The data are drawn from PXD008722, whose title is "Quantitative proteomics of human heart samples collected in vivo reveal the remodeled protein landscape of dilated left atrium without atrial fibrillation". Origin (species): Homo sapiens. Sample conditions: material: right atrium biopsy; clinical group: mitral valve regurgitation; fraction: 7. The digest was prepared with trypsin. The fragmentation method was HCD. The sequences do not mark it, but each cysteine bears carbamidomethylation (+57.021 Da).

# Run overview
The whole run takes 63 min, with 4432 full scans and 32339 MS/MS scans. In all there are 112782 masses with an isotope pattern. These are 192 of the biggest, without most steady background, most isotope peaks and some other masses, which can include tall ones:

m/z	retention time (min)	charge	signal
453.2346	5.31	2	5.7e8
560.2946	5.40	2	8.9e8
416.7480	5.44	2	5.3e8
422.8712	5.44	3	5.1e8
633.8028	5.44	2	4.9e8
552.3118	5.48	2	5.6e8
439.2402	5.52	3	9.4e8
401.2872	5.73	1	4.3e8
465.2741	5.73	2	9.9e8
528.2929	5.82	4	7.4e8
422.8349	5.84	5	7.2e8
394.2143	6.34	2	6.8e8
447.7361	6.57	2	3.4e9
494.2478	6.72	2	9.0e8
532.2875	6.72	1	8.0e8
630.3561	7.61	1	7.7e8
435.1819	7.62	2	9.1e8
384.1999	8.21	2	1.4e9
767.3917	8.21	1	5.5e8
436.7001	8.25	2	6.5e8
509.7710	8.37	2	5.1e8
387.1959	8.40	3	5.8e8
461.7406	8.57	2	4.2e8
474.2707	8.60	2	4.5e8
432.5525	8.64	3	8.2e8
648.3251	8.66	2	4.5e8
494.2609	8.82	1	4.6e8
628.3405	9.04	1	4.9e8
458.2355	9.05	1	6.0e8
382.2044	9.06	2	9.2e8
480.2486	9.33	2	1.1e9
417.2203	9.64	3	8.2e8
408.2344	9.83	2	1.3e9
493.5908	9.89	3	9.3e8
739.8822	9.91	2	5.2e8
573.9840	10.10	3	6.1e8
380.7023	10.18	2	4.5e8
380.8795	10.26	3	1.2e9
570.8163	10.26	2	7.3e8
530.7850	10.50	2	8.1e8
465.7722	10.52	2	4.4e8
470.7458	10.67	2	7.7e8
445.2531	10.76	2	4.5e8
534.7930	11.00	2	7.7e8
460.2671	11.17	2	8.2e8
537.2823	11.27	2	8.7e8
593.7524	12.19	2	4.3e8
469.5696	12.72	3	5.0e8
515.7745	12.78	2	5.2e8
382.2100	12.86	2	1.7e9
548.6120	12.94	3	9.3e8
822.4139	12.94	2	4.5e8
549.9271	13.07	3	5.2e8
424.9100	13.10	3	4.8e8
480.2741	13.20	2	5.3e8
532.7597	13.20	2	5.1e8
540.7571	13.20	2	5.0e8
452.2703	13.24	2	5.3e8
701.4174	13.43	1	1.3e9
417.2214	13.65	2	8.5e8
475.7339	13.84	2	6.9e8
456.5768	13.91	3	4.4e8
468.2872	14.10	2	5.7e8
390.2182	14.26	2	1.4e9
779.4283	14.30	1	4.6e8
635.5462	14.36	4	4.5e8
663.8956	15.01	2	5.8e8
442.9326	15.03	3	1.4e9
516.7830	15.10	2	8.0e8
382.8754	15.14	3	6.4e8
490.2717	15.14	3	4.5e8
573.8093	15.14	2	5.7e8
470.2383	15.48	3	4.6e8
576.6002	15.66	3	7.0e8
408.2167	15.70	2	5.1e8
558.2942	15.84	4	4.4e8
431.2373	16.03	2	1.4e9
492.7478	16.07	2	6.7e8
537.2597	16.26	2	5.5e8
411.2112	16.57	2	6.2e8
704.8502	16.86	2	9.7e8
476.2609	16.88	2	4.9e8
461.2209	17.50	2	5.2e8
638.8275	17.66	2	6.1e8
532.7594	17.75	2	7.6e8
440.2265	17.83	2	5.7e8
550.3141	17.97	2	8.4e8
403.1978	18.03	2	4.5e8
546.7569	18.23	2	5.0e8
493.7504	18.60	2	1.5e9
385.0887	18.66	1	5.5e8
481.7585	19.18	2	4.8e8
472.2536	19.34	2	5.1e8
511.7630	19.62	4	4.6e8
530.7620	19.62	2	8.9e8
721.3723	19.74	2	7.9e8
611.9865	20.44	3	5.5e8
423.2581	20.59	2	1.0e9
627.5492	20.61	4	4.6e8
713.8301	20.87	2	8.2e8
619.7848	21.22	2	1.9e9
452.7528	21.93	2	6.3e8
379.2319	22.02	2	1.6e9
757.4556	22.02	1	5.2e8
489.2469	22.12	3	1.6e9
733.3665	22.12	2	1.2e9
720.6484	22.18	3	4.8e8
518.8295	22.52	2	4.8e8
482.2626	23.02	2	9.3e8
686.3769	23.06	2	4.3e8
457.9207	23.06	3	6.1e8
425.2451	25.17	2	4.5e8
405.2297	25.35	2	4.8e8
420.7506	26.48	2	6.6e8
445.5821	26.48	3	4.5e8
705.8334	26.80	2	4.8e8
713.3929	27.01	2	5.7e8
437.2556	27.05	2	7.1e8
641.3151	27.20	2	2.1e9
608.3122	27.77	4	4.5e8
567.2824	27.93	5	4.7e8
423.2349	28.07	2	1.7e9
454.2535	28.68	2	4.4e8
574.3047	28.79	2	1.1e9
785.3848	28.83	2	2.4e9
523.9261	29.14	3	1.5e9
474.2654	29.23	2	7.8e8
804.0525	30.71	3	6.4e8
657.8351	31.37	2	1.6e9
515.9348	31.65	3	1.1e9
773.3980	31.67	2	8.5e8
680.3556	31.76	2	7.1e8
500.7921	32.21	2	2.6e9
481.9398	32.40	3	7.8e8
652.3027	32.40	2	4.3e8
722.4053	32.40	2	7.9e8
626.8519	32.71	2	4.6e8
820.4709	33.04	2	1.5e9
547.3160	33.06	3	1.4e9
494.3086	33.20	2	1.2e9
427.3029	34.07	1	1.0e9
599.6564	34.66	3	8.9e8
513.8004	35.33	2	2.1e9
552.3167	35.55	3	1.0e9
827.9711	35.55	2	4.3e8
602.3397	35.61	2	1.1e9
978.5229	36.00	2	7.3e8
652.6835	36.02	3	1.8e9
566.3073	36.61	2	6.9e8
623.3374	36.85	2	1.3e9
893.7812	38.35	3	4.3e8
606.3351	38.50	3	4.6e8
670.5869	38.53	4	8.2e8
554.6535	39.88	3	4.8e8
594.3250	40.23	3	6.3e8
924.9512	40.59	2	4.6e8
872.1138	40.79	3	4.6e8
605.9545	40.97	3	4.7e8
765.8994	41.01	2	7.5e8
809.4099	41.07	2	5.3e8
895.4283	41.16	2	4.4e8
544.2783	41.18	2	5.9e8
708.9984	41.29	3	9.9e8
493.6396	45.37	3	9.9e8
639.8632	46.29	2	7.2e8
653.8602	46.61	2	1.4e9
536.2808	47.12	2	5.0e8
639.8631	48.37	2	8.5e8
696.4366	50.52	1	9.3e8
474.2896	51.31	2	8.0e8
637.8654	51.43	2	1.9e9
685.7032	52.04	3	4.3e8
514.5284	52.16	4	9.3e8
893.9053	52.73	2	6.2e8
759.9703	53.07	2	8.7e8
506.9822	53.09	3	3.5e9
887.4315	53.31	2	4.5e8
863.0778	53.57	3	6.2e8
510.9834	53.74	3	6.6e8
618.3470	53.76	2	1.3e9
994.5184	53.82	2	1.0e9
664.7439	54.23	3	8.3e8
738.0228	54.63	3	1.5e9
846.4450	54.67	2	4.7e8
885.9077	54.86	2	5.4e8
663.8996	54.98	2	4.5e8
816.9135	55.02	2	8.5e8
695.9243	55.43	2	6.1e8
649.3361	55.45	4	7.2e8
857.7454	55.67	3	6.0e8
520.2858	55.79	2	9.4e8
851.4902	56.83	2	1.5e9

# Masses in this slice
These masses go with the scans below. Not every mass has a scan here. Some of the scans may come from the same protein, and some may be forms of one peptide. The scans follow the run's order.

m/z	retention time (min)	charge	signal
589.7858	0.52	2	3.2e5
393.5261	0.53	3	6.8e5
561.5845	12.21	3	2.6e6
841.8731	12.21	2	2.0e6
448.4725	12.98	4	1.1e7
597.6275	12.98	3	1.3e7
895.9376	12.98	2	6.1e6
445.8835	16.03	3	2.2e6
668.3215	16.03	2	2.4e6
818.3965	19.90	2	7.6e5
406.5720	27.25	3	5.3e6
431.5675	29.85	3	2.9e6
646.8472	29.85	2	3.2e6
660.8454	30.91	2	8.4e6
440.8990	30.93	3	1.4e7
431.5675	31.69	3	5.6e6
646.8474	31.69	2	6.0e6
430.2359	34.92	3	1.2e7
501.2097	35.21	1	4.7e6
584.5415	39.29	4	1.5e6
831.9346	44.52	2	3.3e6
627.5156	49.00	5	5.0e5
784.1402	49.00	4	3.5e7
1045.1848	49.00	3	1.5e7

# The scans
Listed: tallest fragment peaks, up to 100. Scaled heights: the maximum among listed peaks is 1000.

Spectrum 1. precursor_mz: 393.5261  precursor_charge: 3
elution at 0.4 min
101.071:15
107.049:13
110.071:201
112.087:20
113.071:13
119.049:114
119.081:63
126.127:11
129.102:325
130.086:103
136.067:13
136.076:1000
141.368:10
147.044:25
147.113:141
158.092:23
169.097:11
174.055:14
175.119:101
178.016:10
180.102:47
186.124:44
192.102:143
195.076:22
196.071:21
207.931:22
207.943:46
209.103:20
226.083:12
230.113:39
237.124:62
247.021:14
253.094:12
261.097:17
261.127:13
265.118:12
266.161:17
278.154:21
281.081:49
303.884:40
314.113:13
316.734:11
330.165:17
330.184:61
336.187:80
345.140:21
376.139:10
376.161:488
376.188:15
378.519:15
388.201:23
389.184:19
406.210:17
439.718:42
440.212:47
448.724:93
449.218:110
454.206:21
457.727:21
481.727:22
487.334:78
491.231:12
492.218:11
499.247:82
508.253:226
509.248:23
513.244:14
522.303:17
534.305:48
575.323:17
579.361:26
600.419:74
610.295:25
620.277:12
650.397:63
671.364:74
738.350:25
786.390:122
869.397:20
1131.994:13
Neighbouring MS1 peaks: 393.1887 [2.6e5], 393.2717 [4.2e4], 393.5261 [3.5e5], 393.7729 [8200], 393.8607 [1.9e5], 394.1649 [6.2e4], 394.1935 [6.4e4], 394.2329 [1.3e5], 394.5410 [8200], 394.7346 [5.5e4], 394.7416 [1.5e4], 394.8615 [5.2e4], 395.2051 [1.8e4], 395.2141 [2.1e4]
Candidate: YTQDHKQMK, probability 99%
What each peak is: 136.076 immonium Y, 129.102 y(1)-H2O, 508.253 y(8)^2, 110.071 immonium H, 147.113 y(1), 786.390 y(6), 449.218 y(7)-NH3^2, 130.086 y(1)-NH3, 448.724 y(7)-H2O^2, 499.247 y(8)-H2O^2, 336.187 y(5)^2, 671.364 y(5), 237.124 a(2), 534.305 y(4), 230.113 int TQ, 388.201 y(3)-H2O, 509.248 int QDHK, 345.140 int TQD, 457.727 y(7)^2, 278.154 y(2), 389.184 y(3)-NH3, 266.161 int HK, 406.210 y(3), 101.071 immonium Q, 261.127 y(2)-NH3, 253.094 int DH, 265.118 b(2)

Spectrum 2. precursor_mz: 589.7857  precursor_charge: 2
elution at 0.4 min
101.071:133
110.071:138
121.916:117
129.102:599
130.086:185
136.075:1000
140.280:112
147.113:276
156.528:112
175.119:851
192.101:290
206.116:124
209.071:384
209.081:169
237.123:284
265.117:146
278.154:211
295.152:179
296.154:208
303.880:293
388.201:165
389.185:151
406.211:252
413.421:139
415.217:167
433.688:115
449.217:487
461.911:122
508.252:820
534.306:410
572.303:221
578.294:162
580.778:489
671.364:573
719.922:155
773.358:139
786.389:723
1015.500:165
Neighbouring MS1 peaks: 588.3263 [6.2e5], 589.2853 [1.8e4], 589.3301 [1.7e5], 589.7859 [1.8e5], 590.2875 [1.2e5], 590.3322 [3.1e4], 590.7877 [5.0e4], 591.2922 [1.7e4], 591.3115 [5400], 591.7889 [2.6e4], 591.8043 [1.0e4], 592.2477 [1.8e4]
The same neutral mass as scan 1, in a different charge state and at about the same time. Shared peaks include that scan's b(2), y(1), y(2), y(3), y(4), y(5), y(6) and y(8)^2.
Candidate: YTQDHKQMK, probability 99%
What each peak is: 136.075 immonium Y, 508.252 y(8)^2, 786.389 y(6), 129.102 y(1)-H2O, 671.364 y(5), 580.778 prec-H2O^2, 449.217 y(7)-NH3^2, 534.306 y(4), 237.123 a(2), 147.113 y(1), 406.211 y(3), 278.154 y(2), 130.086 y(1)-NH3, 1015.500 y(8), 388.201 y(3)-H2O, 389.185 y(3)-NH3, 265.117 b(2), 773.358 b(6), 110.071 immonium H, 101.071 immonium Q

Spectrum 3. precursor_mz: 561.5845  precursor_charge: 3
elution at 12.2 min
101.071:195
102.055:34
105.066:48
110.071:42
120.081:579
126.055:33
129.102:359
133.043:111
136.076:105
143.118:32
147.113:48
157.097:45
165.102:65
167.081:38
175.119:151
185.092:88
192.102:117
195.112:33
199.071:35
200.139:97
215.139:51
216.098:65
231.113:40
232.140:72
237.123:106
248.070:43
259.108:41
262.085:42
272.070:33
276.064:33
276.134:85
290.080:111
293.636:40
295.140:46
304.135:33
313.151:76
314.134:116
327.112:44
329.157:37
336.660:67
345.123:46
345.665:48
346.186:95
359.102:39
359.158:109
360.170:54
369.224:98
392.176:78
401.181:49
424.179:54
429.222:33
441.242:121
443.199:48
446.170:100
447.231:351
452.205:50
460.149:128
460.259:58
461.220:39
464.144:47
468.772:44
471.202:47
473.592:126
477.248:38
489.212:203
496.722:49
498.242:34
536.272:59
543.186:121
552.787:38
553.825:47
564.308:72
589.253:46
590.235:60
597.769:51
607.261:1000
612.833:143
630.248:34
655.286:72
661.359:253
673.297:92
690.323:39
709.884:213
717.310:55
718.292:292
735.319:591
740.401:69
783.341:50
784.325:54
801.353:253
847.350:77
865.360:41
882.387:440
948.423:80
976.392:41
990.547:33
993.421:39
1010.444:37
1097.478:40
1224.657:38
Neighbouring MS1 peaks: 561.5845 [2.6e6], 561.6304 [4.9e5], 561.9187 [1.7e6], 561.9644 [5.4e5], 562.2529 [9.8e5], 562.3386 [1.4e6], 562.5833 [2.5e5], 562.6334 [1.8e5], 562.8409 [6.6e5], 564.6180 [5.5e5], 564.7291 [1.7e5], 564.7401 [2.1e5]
Candidate: AKCEPSQFQCTNGR, probability 98%
What each peak is: 607.261 y(5), 735.319 y(6), 120.081 immonium F, 882.387 y(7), 447.231 y(4), 718.292 y(6)-NH3, 801.353 b(7), 489.212 b(4), 101.071 immonium Q, 175.119 y(1), 314.134 int EPS, 290.080 int CE, 133.043 immonium C(cam), 359.158 y(6)-H2O^2, 200.139 b(2), 346.186 y(3), 673.297 b(6), 185.092 int PS, 276.134 int QF, 948.423 b(8), 392.176 b(7)-H2O^2, 313.151 int PSQ, 232.140 y(2), 655.286 b(6)-H2O, 216.098 int SQ, 590.235 y(5)-NH3, 717.310 y(6)-H2O, 360.170 b(3), 784.325 b(7)-NH3, 597.769 y(10)^2, 783.341 b(7)-H2O, 496.722 y(8)-H2O^2, 401.181 b(7)^2, 471.202 b(4)-H2O, 589.253 y(5)-H2O, 295.140 int PSQ-H2O, 157.097 int PS-CO, 262.085 int CT, 865.360 y(7)-NH3, 1097.478 y(9), 293.636 b(5)^2, 993.421 y(8)-NH3, 461.220 a(4), 167.081 int PS-H2O, 329.157 y(3)-NH3, 1010.444 y(8), 102.055 immonium E, 429.222 y(4)-H2O, 304.135 y(5)^2, 272.070 int CE-H2O
Another precursor seems to contribute: YTPPPHHIGKGEPRP/3 at m/z 561.63, with 369.224 y(3), 740.401 y(7), 990.547 y(9), 1224.657 y(11)

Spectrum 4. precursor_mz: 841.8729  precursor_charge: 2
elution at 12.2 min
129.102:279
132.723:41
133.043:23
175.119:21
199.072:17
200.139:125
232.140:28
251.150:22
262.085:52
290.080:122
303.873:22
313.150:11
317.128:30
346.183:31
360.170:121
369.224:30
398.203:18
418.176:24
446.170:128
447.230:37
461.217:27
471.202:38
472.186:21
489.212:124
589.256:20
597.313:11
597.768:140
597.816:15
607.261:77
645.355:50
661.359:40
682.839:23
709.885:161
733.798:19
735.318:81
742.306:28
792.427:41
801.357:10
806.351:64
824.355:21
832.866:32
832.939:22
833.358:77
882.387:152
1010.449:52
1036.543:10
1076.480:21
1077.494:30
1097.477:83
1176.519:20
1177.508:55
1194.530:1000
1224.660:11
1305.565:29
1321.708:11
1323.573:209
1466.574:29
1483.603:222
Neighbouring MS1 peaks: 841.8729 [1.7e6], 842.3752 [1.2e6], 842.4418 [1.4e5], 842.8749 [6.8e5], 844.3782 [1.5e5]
The same neutral mass as scan 3, at another charge and at about the same time. The peaks in common include scan 3's y(3), y(4), y(5), y(6), y(7), y(8), y(9) and y(10)^2.
Candidate: AKCEPSQFQCTNGR, probability 99%
What each peak is: 1194.530 y(10), 1483.603 y(12), 1323.573 y(11), 882.387 y(7), 597.768 y(10)^2, 200.139 b(2), 489.212 b(4), 290.080 int CE, 360.170 b(3), 1097.477 y(9), 735.318 y(6), 607.261 y(5), 833.358 prec-NH3^2, 806.351 y(13)^2, 1177.508 y(10)-NH3, 1010.449 y(8), 262.085 int CT, 471.202 b(4)-H2O, 447.230 y(4), 832.866 prec-H2O^2, 346.183 y(3), 1305.565 y(11)-H2O, 1466.574 y(12)-NH3, 742.306 y(12)^2, 232.140 y(2), 461.217 a(4), 418.176 int KCE, 133.043 immonium C(cam), 175.119 y(1), 1076.480 b(9), 472.186 b(4)-NH3, 589.256 y(5)-H2O, 1176.519 y(10)-H2O, 733.798 y(12)-NH3^2, 313.150 int PSQ, 801.357 b(7)

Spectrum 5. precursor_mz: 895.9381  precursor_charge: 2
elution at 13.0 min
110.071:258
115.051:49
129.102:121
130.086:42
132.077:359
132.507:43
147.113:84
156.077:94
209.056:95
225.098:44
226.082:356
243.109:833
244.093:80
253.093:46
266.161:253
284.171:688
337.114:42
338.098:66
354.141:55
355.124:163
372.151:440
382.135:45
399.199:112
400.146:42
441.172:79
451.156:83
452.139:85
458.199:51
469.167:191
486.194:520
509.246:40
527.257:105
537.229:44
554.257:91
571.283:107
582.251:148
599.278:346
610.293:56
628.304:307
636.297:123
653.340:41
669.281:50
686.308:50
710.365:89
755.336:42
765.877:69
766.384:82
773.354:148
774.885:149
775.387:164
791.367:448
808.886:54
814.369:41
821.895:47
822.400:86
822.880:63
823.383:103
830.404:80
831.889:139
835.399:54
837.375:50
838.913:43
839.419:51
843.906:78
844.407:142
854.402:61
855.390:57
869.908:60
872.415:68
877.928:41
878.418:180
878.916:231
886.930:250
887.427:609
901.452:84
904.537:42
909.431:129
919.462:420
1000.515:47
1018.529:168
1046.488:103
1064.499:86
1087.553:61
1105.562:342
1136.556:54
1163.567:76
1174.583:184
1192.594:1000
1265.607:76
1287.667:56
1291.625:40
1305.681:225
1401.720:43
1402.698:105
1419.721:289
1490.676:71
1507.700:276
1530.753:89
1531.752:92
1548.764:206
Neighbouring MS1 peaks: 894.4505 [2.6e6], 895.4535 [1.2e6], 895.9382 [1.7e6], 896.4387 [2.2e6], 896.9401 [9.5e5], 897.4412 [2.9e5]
Candidate: NQENISSVKYTQDHK, probability 99%
What each peak is: 1192.594 y(10), 243.109 b(2), 284.171 y(2), 887.427 prec-NH3^2, 486.194 b(4), 791.367 y(6), 372.151 b(3), 919.462 y(7), 226.082 b(2)-NH3, 599.278 b(5), 1105.562 y(9), 628.304 y(5), 1419.721 y(12), 1507.700 b(13), 110.071 immonium H, 266.161 y(2)-H2O, 886.930 prec-H2O^2, 1305.681 y(11), 1548.764 y(13), 469.167 b(4)-NH3, 1174.583 y(10)-H2O, 1018.529 y(8), 775.387 y(13)^2 iso1, 355.124 b(3)-NH3, 774.885 y(13)^2, 582.251 b(5)-NH3, 129.102 y(1)-H2O, 399.199 y(3), 571.283 a(5), 527.257 y(4), 1402.698 y(12)-NH3, 823.383 b(14)^2 iso1, 1531.752 y(13)-H2O iso1, 1530.753 y(13)-H2O, 710.365 y(12)^2, 147.113 y(1), 901.452 y(7)-H2O, 766.384 y(13)-H2O^2 iso1, 830.404 y(14)-NH3^2, 244.093 int EN, 1163.567 b(10), 1490.676 b(13)-NH3, 765.877 y(13)-H2O^2, 872.415 b(8), 822.880 b(14)^2, 1087.553 y(9)-H2O, 854.402 b(8)-H2O, 855.390 b(8)-NH3, 1287.667 y(11)-H2O, 610.293 y(5)-H2O, 354.141 b(3)-H2O, 458.199 a(4), 839.419 y(14)^2 iso1, 686.308 b(6), 669.281 b(6)-NH3, 253.093 int DH, 225.098 b(2)-H2O, 1401.720 y(12)-H2O, 838.913 y(14)^2, 755.336 b(7)-H2O, 130.086 y(1)-NH3, 814.369 b(14)-NH3^2, 653.340 y(11)^2, 509.246 y(4)-H2O

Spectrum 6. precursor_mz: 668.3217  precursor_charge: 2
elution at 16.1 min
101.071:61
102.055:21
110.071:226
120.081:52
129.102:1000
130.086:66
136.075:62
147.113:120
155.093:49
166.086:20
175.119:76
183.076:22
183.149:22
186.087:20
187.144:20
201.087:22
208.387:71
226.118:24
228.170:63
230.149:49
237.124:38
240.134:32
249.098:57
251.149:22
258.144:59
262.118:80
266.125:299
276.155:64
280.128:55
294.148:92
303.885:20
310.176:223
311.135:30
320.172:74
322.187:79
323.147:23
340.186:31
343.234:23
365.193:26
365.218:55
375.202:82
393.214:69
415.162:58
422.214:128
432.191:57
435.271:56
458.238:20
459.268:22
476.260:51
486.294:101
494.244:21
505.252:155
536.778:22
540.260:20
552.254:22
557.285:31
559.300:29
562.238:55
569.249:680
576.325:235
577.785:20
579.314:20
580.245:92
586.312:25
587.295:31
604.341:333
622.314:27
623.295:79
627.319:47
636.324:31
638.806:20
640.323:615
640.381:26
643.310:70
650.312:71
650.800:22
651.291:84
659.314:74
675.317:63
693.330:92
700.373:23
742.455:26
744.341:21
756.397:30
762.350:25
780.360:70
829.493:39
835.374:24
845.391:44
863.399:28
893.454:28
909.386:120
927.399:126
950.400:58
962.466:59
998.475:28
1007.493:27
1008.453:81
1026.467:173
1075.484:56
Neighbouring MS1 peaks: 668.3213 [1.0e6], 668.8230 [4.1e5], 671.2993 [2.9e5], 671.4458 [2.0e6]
Candidate: EAQNHISM[Oxidation]VKY, probability 99%
What each peak is: 110.071 immonium H, 310.176 y(2), 1026.467 b(9), 927.399 b(8), 909.386 b(8)-H2O, 693.330 b(6), 580.245 b(5), 375.202 int M[Oxidation]VK, 1008.453 b(9)-H2O, 659.314 prec-H2O^2, 780.360 b(7), 643.310 y(5), 675.317 b(6)-H2O, 136.075 immonium Y, 101.071 immonium Q, 962.466 b(9)-CH4SO, 562.238 b(5)-H2O, 636.324 prec-CH4SO^2, 311.135 b(3)-H2O, 756.397 y(6), 863.399 b(8)-CH4SO, 893.454 y(7), 998.475 a(9), 1007.493 y(8), 365.193 int NHI, 762.350 b(7)-H2O, 183.076 b(2)-H2O, 552.254 a(5), 201.087 b(2), 102.055 a(1), 577.785 b(10)^2, 579.314 y(5)-CH4SO

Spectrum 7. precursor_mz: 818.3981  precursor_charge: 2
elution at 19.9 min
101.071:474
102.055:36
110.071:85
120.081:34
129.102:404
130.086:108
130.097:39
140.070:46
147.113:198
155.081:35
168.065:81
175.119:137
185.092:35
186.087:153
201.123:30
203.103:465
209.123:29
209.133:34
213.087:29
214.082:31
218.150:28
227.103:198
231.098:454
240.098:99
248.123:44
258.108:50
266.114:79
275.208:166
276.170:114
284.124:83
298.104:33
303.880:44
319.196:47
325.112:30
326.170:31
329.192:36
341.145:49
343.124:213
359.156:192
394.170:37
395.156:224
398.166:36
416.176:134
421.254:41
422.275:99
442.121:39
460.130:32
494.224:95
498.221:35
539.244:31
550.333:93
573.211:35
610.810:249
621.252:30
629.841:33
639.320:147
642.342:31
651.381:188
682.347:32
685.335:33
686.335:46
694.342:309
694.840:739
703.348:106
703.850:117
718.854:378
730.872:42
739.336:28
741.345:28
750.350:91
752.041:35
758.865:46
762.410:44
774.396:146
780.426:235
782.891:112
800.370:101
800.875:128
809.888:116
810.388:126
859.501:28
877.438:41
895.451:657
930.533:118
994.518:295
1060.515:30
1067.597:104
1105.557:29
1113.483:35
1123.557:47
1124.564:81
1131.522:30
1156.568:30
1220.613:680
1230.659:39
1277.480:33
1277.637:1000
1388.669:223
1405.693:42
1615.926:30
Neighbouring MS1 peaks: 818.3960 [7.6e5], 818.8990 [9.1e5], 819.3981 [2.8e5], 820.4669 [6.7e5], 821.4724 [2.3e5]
Candidate: TEQGPQ[Deamidated]VDETQFKK, probability 99%
What each peak is: 1277.637 y(11), 694.840 y(12)-NH3^2, 1220.613 y(10), 895.451 y(7), 101.071 immonium Q, 203.103 a(2), 231.098 b(2), 129.102 y(1)-H2O, 694.342 y(12)-H2O^2, 994.518 y(8), 610.810 y(10)^2, 780.426 y(6), 1388.669 y(12)-NH3, 147.113 y(1), 227.103 int PQ[Deamidated], 359.156 b(3), 651.381 y(5), 275.208 y(2), 186.087 int QG, 639.320 y(11)^2, 416.176 b(4), 810.388 prec-NH3^2 iso1, 703.850 y(12)^2 iso1, 809.888 prec-NH3^2, 276.170 int FK, 130.086 y(1)-NH3, 703.348 y(12)^2, 422.275 y(3), 240.098 int EQ-H2O, 550.333 y(4), 284.124 int GPQ[Deamidated], 258.108 int EQ, 341.145 b(3)-H2O, 1123.557 y(9), 758.865 y(13)-H2O^2, 762.410 y(6)-H2O, 1405.693 y(12), 877.438 y(7)-H2O, 102.055 immonium E, 398.166 b(4)-H2O, 155.081 int GP, 120.081 immonium F, 326.170 int PQ[Deamidated]V, 213.087 b(2)-H2O, 1105.557 y(9)-H2O, 741.345 b(7)

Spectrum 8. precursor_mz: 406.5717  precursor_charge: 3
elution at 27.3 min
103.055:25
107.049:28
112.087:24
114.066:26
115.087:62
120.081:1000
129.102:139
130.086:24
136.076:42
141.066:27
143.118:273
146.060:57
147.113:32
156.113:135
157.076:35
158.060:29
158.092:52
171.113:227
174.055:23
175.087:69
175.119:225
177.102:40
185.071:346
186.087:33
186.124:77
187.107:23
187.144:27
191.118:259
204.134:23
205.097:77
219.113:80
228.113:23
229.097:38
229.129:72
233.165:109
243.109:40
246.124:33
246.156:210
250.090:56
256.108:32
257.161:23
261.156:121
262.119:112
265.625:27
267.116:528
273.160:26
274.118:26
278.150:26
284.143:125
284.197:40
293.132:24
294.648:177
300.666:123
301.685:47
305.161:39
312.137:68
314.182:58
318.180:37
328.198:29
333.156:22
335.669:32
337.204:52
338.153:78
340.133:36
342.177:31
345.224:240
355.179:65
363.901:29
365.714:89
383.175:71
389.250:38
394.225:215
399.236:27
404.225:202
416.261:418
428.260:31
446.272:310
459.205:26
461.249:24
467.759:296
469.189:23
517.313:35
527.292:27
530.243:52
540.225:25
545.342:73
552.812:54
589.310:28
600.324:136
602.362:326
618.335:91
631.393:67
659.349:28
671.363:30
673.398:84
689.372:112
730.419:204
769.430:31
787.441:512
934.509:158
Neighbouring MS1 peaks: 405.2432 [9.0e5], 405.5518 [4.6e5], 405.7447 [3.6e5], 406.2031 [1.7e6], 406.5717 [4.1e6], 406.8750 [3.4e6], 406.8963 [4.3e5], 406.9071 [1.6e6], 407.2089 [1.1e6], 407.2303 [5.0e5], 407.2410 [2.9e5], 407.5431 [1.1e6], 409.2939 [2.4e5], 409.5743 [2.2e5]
Candidate: no confident match

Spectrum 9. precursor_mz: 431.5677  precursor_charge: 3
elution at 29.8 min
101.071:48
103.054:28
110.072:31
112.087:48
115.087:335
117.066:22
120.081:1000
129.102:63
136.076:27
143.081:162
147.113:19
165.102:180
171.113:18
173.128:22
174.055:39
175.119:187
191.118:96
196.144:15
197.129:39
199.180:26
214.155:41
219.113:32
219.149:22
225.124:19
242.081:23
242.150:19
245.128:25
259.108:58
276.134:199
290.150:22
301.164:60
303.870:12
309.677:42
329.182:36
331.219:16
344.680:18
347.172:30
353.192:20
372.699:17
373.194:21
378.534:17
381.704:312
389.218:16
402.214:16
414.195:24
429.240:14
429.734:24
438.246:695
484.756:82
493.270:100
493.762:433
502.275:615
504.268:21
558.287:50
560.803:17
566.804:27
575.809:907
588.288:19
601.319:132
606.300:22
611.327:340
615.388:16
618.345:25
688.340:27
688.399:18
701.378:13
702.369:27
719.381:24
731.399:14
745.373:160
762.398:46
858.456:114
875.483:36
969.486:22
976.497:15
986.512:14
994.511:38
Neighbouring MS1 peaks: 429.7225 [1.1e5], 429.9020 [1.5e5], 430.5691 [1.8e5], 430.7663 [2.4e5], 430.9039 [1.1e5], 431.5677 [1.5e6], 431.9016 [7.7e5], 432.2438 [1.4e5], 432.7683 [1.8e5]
Candidate: AAFQLGSPW[Trp->Kynurenin]RR, probability 90%
What each peak is: 120.081 immonium F, 575.809 y(9)^2, 438.246 y(7)^2, 502.275 y(8)^2, 493.762 y(8)-NH3^2, 611.327 y(10)^2, 115.087 a(2), 381.704 y(6)^2, 276.134 int FQ, 175.119 y(1), 143.081 b(2), 745.373 y(6)-NH3, 601.319 y(4)-NH3, 858.456 y(7)-NH3, 493.270 y(8)-H2O^2, 191.118 int AF-CO, 301.164 y(4)-NH3^2, 112.087 immonium R-NH3, 101.071 immonium Q, 762.398 y(6), 309.677 y(4)^2, 214.155 int QL-CO, 875.483 y(7), 219.113 int AF, 347.172 int AFQ, 566.804 y(9)-H2O^2, 618.345 y(4), 429.734 y(7)-NH3^2, 290.150 b(3), 504.268 y(3)-NH3, 373.194 y(6)-NH3^2, 353.192 y(5)^2, 242.150 int QL, 171.113 int LG, 344.680 y(5)-NH3^2, 372.699 y(6)-H2O^2, 331.219 y(2), 389.218 int FQL, 429.240 y(7)-H2O^2, 986.512 y(8)-NH3

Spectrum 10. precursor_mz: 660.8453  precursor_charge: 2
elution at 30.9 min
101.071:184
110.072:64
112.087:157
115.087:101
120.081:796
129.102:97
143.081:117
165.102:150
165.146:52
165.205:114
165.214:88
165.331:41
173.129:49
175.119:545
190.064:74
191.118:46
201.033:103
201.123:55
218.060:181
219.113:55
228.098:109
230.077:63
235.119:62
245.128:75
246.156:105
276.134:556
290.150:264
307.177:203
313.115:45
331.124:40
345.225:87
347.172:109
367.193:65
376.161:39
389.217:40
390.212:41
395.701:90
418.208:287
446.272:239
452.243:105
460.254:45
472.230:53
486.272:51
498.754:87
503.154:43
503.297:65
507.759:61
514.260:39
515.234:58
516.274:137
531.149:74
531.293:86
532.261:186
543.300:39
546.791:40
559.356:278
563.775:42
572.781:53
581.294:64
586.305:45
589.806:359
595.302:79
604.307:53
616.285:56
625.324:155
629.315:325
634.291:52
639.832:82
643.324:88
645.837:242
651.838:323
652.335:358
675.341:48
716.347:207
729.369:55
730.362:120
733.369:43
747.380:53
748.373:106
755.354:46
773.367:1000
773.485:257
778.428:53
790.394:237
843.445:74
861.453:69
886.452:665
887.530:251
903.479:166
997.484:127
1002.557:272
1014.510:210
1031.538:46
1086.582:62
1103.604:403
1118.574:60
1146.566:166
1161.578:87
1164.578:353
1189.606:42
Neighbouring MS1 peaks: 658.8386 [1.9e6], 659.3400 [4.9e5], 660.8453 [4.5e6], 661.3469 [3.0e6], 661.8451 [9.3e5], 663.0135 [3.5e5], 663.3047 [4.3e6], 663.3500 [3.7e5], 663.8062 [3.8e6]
Compared with scan 9, this peptide measures about 27.99 Da heavier. Shared peaks include scan 9's b(2), b(3) and y(1). Moved by the same mass, divided by the ion's charge: that scan's y(5)^2 to 367.193, y(6) to 790.394, y(6)^2 to 395.701, y(7) to 903.479, y(7)^2 to 452.243.
Candidate: AAFQLGSPW[Dioxidation]RR, probability 90%
What each peak is: 773.367 y(6)-NH3, 120.081 immonium F, 886.452 y(7)-NH3, 276.134 int FQ, 175.119 y(1), 589.806 y(9)^2, 652.335 prec-NH3^2, 629.315 y(4)-NH3, 651.838 prec-H2O^2, 418.208 b(4), 290.150 b(3), 790.394 y(6), 1014.510 y(8)-NH3, 716.347 y(5)-NH3, 532.261 y(3)-NH3, 101.071 immonium Q, 903.479 y(7), 1146.566 b(10), 112.087 immonium R-NH3, 625.324 y(10)^2, 516.274 y(8)^2, 143.081 b(2), 347.172 int AFQ, 452.243 y(7)^2, 115.087 a(2), 395.701 y(6)^2, 1161.578 y(9)-NH3, 531.293 b(5), 503.297 a(5), 367.193 y(5)^2, 581.294 y(9)-NH3^2, 507.759 y(8)-NH3^2, 1118.574 a(10), 219.113 int AF, 472.230 int PW[Dioxidation]R, 675.341 b(7), 1031.538 y(8), 191.118 int AF-CO, 460.254 int AFQL, 733.369 y(5), 390.212 a(4), 389.217 int FQL

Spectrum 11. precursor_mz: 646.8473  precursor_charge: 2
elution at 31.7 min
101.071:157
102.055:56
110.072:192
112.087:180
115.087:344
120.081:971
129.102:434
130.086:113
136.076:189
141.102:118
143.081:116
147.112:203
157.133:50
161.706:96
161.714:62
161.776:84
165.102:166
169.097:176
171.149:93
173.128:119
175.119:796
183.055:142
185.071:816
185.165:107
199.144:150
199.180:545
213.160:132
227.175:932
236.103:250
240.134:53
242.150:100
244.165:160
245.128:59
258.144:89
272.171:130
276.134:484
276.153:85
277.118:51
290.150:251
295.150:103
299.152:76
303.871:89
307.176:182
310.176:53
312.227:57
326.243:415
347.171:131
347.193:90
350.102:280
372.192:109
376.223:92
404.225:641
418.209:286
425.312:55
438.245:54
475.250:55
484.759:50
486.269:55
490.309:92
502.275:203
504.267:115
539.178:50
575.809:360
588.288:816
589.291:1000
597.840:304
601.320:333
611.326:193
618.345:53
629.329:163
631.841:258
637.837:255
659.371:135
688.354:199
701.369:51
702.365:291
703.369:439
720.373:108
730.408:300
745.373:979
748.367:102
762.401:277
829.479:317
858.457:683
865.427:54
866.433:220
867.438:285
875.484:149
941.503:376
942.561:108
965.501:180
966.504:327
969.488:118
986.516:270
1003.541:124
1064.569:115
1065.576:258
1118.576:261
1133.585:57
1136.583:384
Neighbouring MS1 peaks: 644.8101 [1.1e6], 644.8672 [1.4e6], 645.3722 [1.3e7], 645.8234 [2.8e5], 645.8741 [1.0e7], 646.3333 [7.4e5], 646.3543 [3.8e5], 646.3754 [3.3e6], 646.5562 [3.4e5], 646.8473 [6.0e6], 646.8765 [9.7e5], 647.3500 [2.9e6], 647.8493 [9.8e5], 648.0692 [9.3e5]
The same neutral mass as scan 9, at another charge, but 2 min later. The peaks in common include scan 9's y(1), y(4), y(6), y(7), y(7)^2, y(8)^2, y(9)^2 and y(10)^2.
Candidate: AAFQLGSPW[Trp->Kynurenin]RR, probability 90%
What each peak is: 745.373 y(6)-NH3, 120.081 immonium F, 175.119 y(1), 858.457 y(7)-NH3, 575.809 y(9)^2, 115.087 a(2), 601.320 y(4)-NH3, 418.209 b(4), 762.401 y(6), 986.516 y(8)-NH3, 1118.576 b(10), 637.837 prec-H2O^2, 290.150 b(3), 502.275 y(8)^2, 688.354 y(5)-NH3, 611.326 y(10)^2, 112.087 immonium R-NH3, 101.071 immonium Q, 875.484 y(7), 347.171 int AFQ, 1003.541 y(8), 143.081 b(2), 504.267 y(3)-NH3, 258.144 int LGS, 1133.585 y(9)-NH3, 438.245 y(7)^2, 240.134 int LGS-H2O, 618.345 y(4)

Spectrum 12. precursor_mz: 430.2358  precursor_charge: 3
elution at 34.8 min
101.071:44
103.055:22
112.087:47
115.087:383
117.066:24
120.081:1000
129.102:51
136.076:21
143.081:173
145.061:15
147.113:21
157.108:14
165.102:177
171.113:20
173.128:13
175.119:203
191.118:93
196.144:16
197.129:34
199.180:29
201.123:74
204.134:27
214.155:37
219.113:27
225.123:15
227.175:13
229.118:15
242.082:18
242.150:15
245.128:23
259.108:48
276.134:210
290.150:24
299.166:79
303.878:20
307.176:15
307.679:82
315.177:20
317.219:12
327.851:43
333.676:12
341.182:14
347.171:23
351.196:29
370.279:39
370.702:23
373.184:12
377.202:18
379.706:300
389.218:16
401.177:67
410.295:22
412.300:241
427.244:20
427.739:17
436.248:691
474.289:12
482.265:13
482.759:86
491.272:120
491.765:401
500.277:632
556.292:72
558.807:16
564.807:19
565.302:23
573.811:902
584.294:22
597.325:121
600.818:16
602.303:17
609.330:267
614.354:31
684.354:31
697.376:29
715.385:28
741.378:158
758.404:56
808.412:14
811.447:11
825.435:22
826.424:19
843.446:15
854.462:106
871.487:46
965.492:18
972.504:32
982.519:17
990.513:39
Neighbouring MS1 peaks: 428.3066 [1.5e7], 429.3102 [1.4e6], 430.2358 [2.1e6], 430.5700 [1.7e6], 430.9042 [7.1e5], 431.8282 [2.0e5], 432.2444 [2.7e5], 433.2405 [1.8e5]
Relative to scan 11, the neutral mass is about 3.99 Da lighter. Recurring here: that scan's b(2), b(3) and y(1). Shifted by that mass, divided by the ion's charge: that scan's y(4) to 614.354, y(6) to 758.404, y(7) to 871.487, y(7)^2 to 436.248, y(8)^2 to 500.277.
Candidate: AAFQLGSPWRR, probability 99%
What each peak is: 120.081 immonium F, 573.811 y(9)^2, 436.248 y(7)^2, 500.277 y(8)^2, 491.765 y(8)-NH3^2, 115.087 a(2), 379.706 y(6)^2, 609.330 y(10)^2, 276.134 int FQ, 175.119 y(1), 143.081 b(2), 741.378 y(6)-NH3, 597.325 y(4)-NH3, 491.272 y(8)-H2O^2, 854.462 y(7)-NH3, 191.118 int AF-CO, 307.679 y(4)^2, 299.166 y(4)-NH3^2, 401.177 b(4)-NH3, 758.404 y(6), 112.087 immonium R-NH3, 871.487 y(7), 101.071 immonium Q, 214.155 int QL-CO, 614.354 y(4), 684.354 y(5)-NH3, 351.196 y(5)^2, 219.113 int AF, 117.066 int GS-CO, 290.150 b(3), 347.171 int AFQ, 370.702 y(6)-H2O^2, 565.302 y(9)-NH3^2, 427.244 y(7)-H2O^2, 171.113 int LG, 564.807 y(9)-H2O^2, 427.739 y(7)-NH3^2, 982.519 y(8)-NH3, 600.818 y(10)-NH3^2, 389.218 int FQL, 145.061 int GS, 242.150 int QL, 157.108 y(1)-H2O

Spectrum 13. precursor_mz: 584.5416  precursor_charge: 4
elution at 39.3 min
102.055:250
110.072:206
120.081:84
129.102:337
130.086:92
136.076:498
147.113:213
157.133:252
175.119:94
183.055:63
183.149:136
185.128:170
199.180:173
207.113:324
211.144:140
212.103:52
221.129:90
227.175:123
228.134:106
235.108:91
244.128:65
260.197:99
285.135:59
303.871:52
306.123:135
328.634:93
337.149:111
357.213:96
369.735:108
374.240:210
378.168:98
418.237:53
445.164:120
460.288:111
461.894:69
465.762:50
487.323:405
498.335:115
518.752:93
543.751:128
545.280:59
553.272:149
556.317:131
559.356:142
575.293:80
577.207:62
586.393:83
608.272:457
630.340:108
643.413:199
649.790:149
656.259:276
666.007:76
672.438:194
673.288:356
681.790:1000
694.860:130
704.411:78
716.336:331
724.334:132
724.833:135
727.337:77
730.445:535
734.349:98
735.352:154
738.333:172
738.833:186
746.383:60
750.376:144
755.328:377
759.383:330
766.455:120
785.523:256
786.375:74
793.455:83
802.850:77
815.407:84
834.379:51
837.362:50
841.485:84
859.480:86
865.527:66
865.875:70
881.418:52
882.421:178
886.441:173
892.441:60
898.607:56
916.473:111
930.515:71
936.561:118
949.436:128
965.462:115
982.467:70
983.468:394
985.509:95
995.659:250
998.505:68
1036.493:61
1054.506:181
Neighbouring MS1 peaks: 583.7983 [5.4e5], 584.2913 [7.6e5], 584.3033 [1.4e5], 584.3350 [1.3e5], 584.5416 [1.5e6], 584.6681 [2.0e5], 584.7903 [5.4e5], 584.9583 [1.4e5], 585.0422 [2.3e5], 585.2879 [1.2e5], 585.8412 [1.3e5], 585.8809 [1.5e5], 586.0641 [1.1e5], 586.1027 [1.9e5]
Candidate: no confident match

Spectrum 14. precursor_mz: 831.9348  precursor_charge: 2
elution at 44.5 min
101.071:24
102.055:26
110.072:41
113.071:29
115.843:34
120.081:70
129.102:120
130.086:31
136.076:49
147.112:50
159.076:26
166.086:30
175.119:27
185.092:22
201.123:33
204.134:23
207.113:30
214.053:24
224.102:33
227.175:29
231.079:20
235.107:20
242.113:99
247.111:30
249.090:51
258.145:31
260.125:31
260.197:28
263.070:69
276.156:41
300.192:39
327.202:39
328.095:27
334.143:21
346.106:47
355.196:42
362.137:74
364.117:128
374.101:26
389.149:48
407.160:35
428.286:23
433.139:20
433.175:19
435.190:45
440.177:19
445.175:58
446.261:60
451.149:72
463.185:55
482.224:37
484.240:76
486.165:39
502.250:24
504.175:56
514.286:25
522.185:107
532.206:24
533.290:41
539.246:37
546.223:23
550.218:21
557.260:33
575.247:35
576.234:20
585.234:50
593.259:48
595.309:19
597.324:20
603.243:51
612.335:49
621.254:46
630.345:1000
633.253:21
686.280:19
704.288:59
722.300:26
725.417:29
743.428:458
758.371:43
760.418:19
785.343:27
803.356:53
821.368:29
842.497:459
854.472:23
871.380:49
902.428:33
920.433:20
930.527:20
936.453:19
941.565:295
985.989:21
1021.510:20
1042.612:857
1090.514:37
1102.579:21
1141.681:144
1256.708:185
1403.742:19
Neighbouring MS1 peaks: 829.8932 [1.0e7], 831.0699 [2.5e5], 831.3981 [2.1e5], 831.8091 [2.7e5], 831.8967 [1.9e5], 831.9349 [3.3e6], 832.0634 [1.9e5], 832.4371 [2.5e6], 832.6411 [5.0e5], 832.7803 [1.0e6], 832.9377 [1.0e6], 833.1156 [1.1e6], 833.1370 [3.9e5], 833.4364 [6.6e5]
Candidate: ASTM[Oxidation]DVTVVLPSGLEK, probability 99%
What each peak is: 630.345 y(6), 1042.612 y(10), 842.497 y(8), 743.428 y(7), 941.565 y(9), 1256.708 y(12), 1141.681 y(11), 364.117 int TM[Oxidation]D, 129.102 y(1)-H2O, 522.185 b(5), 242.113 b(3)-H2O, 484.240 int PSGLE, 362.137 int M[Oxidation]DV, 451.149 int STM[Oxidation]D, 263.070 int M[Oxidation]D, 446.261 y(4), 704.288 b(7)-H2O, 504.175 b(5)-H2O, 463.185 int TM[Oxidation]DV, 803.356 b(8)-H2O, 603.243 b(6)-H2O, 249.090 int TM[Oxidation], 147.112 y(1), 612.335 y(6)-H2O, 593.259 a(6), 389.149 b(4)-H2O, 346.106 int TM[Oxidation]D-H2O, 621.254 b(6), 355.196 int LPSG, 533.290 y(5), 276.156 y(2), 300.192 int VTV, 407.160 b(4), 201.123 int VT, 902.428 b(9)-H2O, 557.260 b(6)-CH4SO, 260.125 b(3), 130.086 y(1)-NH3, 258.145 y(2)-H2O, 725.417 y(7)-H2O, 821.368 b(8), 159.076 b(2), 102.055 immonium E, 722.300 b(7), 185.092 int PS, 231.079 int TM[Oxidation]-H2O, 920.433 b(9), 1403.742 y(13)

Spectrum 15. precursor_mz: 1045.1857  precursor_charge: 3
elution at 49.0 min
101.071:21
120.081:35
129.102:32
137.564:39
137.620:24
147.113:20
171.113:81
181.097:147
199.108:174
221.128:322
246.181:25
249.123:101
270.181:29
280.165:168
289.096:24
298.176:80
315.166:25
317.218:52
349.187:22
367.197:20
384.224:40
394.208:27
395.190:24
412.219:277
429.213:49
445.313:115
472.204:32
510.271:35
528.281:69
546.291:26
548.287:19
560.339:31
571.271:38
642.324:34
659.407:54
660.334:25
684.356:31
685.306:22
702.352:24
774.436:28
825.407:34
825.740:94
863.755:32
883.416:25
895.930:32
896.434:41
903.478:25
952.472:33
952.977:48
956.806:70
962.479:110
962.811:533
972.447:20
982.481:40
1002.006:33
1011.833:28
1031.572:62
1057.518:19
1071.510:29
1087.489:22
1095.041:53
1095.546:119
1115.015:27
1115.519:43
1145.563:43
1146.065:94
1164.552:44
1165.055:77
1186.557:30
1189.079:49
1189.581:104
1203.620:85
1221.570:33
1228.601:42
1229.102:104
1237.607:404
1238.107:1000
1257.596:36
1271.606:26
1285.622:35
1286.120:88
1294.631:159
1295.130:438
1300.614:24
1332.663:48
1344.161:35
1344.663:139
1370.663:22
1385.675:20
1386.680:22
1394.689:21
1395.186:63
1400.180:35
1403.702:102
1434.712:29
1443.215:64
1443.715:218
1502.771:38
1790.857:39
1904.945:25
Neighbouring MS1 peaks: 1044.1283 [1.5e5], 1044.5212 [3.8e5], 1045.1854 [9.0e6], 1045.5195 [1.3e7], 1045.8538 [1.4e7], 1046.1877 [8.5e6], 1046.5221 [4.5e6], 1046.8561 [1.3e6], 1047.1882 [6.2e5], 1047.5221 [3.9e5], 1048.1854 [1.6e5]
Candidate: TFPTVNPSTGEVICQVAEGDKEDVDKAVK, probability 99%
What each peak is: 1238.107 y(23)^2 iso1, 1295.130 y(24)^2 iso1, 1237.607 y(23)^2, 221.128 a(2), 412.219 int PTVN, 280.165 int PTV-H2O, 1294.631 y(24)^2, 1095.546 y(20)^2 iso1, 445.313 y(4), 962.479 y(27)^3, 1229.102 y(23)-NH3^2, 1189.581 y(22)^2 iso1, 1403.702 y(13), 249.123 b(2), 1146.065 y(21)^2 iso1, 1286.120 y(24)-NH3^2, 1203.620 y(11), 298.176 int PTV, 528.281 b(5)-H2O, 1443.215 y(27)^2, 1395.186 y(26)^2 iso1, 1031.572 y(9), 659.407 y(6), 1095.041 y(20)^2, 317.218 y(3), 429.213 b(4)-H2O, 1189.079 y(22)^2, 1332.663 y(12), 952.977 y(17)^2 iso1, 1145.563 y(21)^2, 1228.601 y(23)-H2O^2, 896.434 y(16)^2 iso1, 1790.857 y(16), 1502.771 y(14), 571.271 int PSTGEV, 1285.622 y(24)-H2O^2, 1344.161 y(25)^2, 120.081 immonium F, 642.324 b(6)-H2O, 1002.006 y(18)^2, 952.472 y(17)^2, 895.930 y(16)^2, 129.102 y(1)-H2O, 472.204 int PSTGE, 560.339 y(5), 774.436 y(7), 546.291 b(5), 903.478 y(8), 246.181 y(2), 315.166 int TVN, 660.334 b(6), 702.352 y(13)^2, 1386.680 y(13)-NH3, 1394.689 y(26)^2, 101.071 immonium Q, 147.113 y(1), 1057.518 y(19)-H2O^2

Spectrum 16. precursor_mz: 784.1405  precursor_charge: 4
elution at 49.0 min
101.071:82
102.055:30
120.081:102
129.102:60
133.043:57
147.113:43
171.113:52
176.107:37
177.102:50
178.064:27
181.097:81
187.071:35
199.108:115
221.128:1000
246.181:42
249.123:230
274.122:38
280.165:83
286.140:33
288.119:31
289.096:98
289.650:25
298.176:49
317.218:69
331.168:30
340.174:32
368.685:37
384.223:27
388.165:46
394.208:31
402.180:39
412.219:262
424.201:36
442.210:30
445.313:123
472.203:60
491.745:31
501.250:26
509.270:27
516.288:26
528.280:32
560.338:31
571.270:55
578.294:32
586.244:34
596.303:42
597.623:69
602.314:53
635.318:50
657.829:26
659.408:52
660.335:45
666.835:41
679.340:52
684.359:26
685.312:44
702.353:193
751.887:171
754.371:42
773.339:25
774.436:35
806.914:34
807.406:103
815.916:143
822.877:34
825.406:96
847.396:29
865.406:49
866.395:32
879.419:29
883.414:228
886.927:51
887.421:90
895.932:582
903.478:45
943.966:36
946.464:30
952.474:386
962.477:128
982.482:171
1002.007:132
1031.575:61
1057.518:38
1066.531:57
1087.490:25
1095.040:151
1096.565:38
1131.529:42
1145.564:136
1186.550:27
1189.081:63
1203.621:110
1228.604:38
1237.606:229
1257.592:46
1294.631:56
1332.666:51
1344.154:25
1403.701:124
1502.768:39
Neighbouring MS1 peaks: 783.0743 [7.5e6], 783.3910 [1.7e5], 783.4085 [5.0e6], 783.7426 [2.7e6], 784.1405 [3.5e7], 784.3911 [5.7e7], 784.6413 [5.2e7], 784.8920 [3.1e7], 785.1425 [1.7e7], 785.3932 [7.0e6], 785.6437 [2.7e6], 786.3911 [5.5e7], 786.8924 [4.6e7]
Same neutral mass as scan 15, in a different charge state and at about the same time. Shared peaks include scan 15's y(18)^2, y(20)^2, y(21)^2, y(22)^2, y(23)^2, y(24)^2, y(25)^2 and y(27)^3.
Candidate: TFPTVNPSTGEVICQVAEGDKEDVDKAVK, probability 99%
What each peak is: 221.128 a(2), 895.932 y(16)^2, 952.474 y(17)^2, 412.219 int PTVN, 249.123 b(2), 1237.606 y(23)^2, 702.353 y(13)^2, 751.887 y(14)^2, 1095.040 y(20)^2, 815.916 y(15)^2, 1145.564 y(21)^2, 1002.007 y(18)^2, 962.477 y(27)^3, 1403.701 y(13), 445.313 y(4), 199.108 int PT, 1203.621 y(11), 807.406 y(15)-NH3^2, 120.081 immonium F, 289.096 int CQ, 825.406 y(23)^3, 887.421 y(16)-NH3^2, 280.165 int PTV-H2O, 101.071 immonium Q, 181.097 int PT-H2O, 317.218 y(3), 597.623 y(16)^3, 1189.081 y(22)^2, 1031.575 y(9), 129.102 y(1)-H2O, 472.203 int PSTGE, 1066.531 y(19)^2, 133.043 immonium C(cam), 1294.631 y(24)^2, 571.270 int PSTGEV, 602.314 y(11)^2, 171.113 int VA, 659.408 y(6), 886.927 y(16)-H2O^2, 1332.666 y(12), 635.318 y(17)^3, 298.176 int PTV, 388.165 int CQV, 903.478 y(8), 660.335 b(6), 147.113 y(1), 246.181 y(2), 1131.529 b(11), 596.303 int PTVNPS, 666.835 y(12)^2, 1502.768 y(14), 402.180 int ICQ, 274.122 int IC, 1057.518 y(19)-H2O^2, 1228.604 y(23)-H2O^2, 943.966 y(17)-NH3^2, 774.436 y(7), 187.071 int GE, 806.914 y(15)-H2O^2, 286.140 int PST, 528.280 b(5)-H2O, 560.338 y(5), 288.119 int TGE, 102.055 immonium E, 509.270 int PTVNP, 501.250 int VICQ, 516.288 y(9)^2, 657.829 y(12)-H2O^2, 1344.154 y(25)^2

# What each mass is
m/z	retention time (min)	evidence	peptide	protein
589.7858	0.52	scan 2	YTQDHKQMK	NEBL
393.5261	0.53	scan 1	YTQDHKQMK	NEBL
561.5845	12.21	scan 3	AKCEPSQFQCTNGR	VLDLR
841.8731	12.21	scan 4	AKCEPSQFQCTNGR	VLDLR
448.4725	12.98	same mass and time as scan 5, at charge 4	NQENISSVKYTQDHK	NEBL
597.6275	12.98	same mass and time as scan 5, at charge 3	NQENISSVKYTQDHK	NEBL
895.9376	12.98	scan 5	NQENISSVKYTQDHK	NEBL
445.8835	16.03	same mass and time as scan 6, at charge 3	EAQNHISM[Oxidation]VKY	NEBL
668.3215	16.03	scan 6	EAQNHISM[Oxidation]VKY	NEBL
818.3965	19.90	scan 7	TEQGPQ[Deamidated]VDETQFKK	ALDH2
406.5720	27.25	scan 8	unlabelled	-
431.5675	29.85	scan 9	AAFQLGSPW[Trp->Kynurenin]RR	ALDH2
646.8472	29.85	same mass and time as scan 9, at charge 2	AAFQLGSPW[Trp->Kynurenin]RR	ALDH2
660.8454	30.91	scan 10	AAFQLGSPW[Dioxidation]RR	ALDH2
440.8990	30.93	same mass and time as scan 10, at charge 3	AAFQLGSPW[Dioxidation]RR	ALDH2
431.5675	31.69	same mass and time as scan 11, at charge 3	AAFQLGSPW[Trp->Kynurenin]RR	ALDH2
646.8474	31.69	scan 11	AAFQLGSPW[Trp->Kynurenin]RR	ALDH2
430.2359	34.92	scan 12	AAFQLGSPWRR	ALDH2
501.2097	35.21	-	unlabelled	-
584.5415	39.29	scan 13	unlabelled	-
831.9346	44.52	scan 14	ASTM[Oxidation]DVTVVLPSGLEK	COBL
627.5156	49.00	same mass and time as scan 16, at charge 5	TFPTVNPSTGEVICQVAEGDKEDVDKAVK	ALDH2
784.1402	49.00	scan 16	TFPTVNPSTGEVICQVAEGDKEDVDKAVK	ALDH2
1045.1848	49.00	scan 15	TFPTVNPSTGEVICQVAEGDKEDVDKAVK	ALDH2

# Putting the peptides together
- Scans 1, 2, 5 and 6: 3 peptides of Nebulette (NEBL, O76041). These scans cover residues 741-758 and 775-785 of its 1014 residues.
- Scans 7, 9, 10, 11, 12, 15 and 16: 3 peptides of Aldehyde dehydrogenase, mitochondrial (ALDH2, P05091). These scans cover residues 53-81, 85-95 and 356-369 of its 517 residues.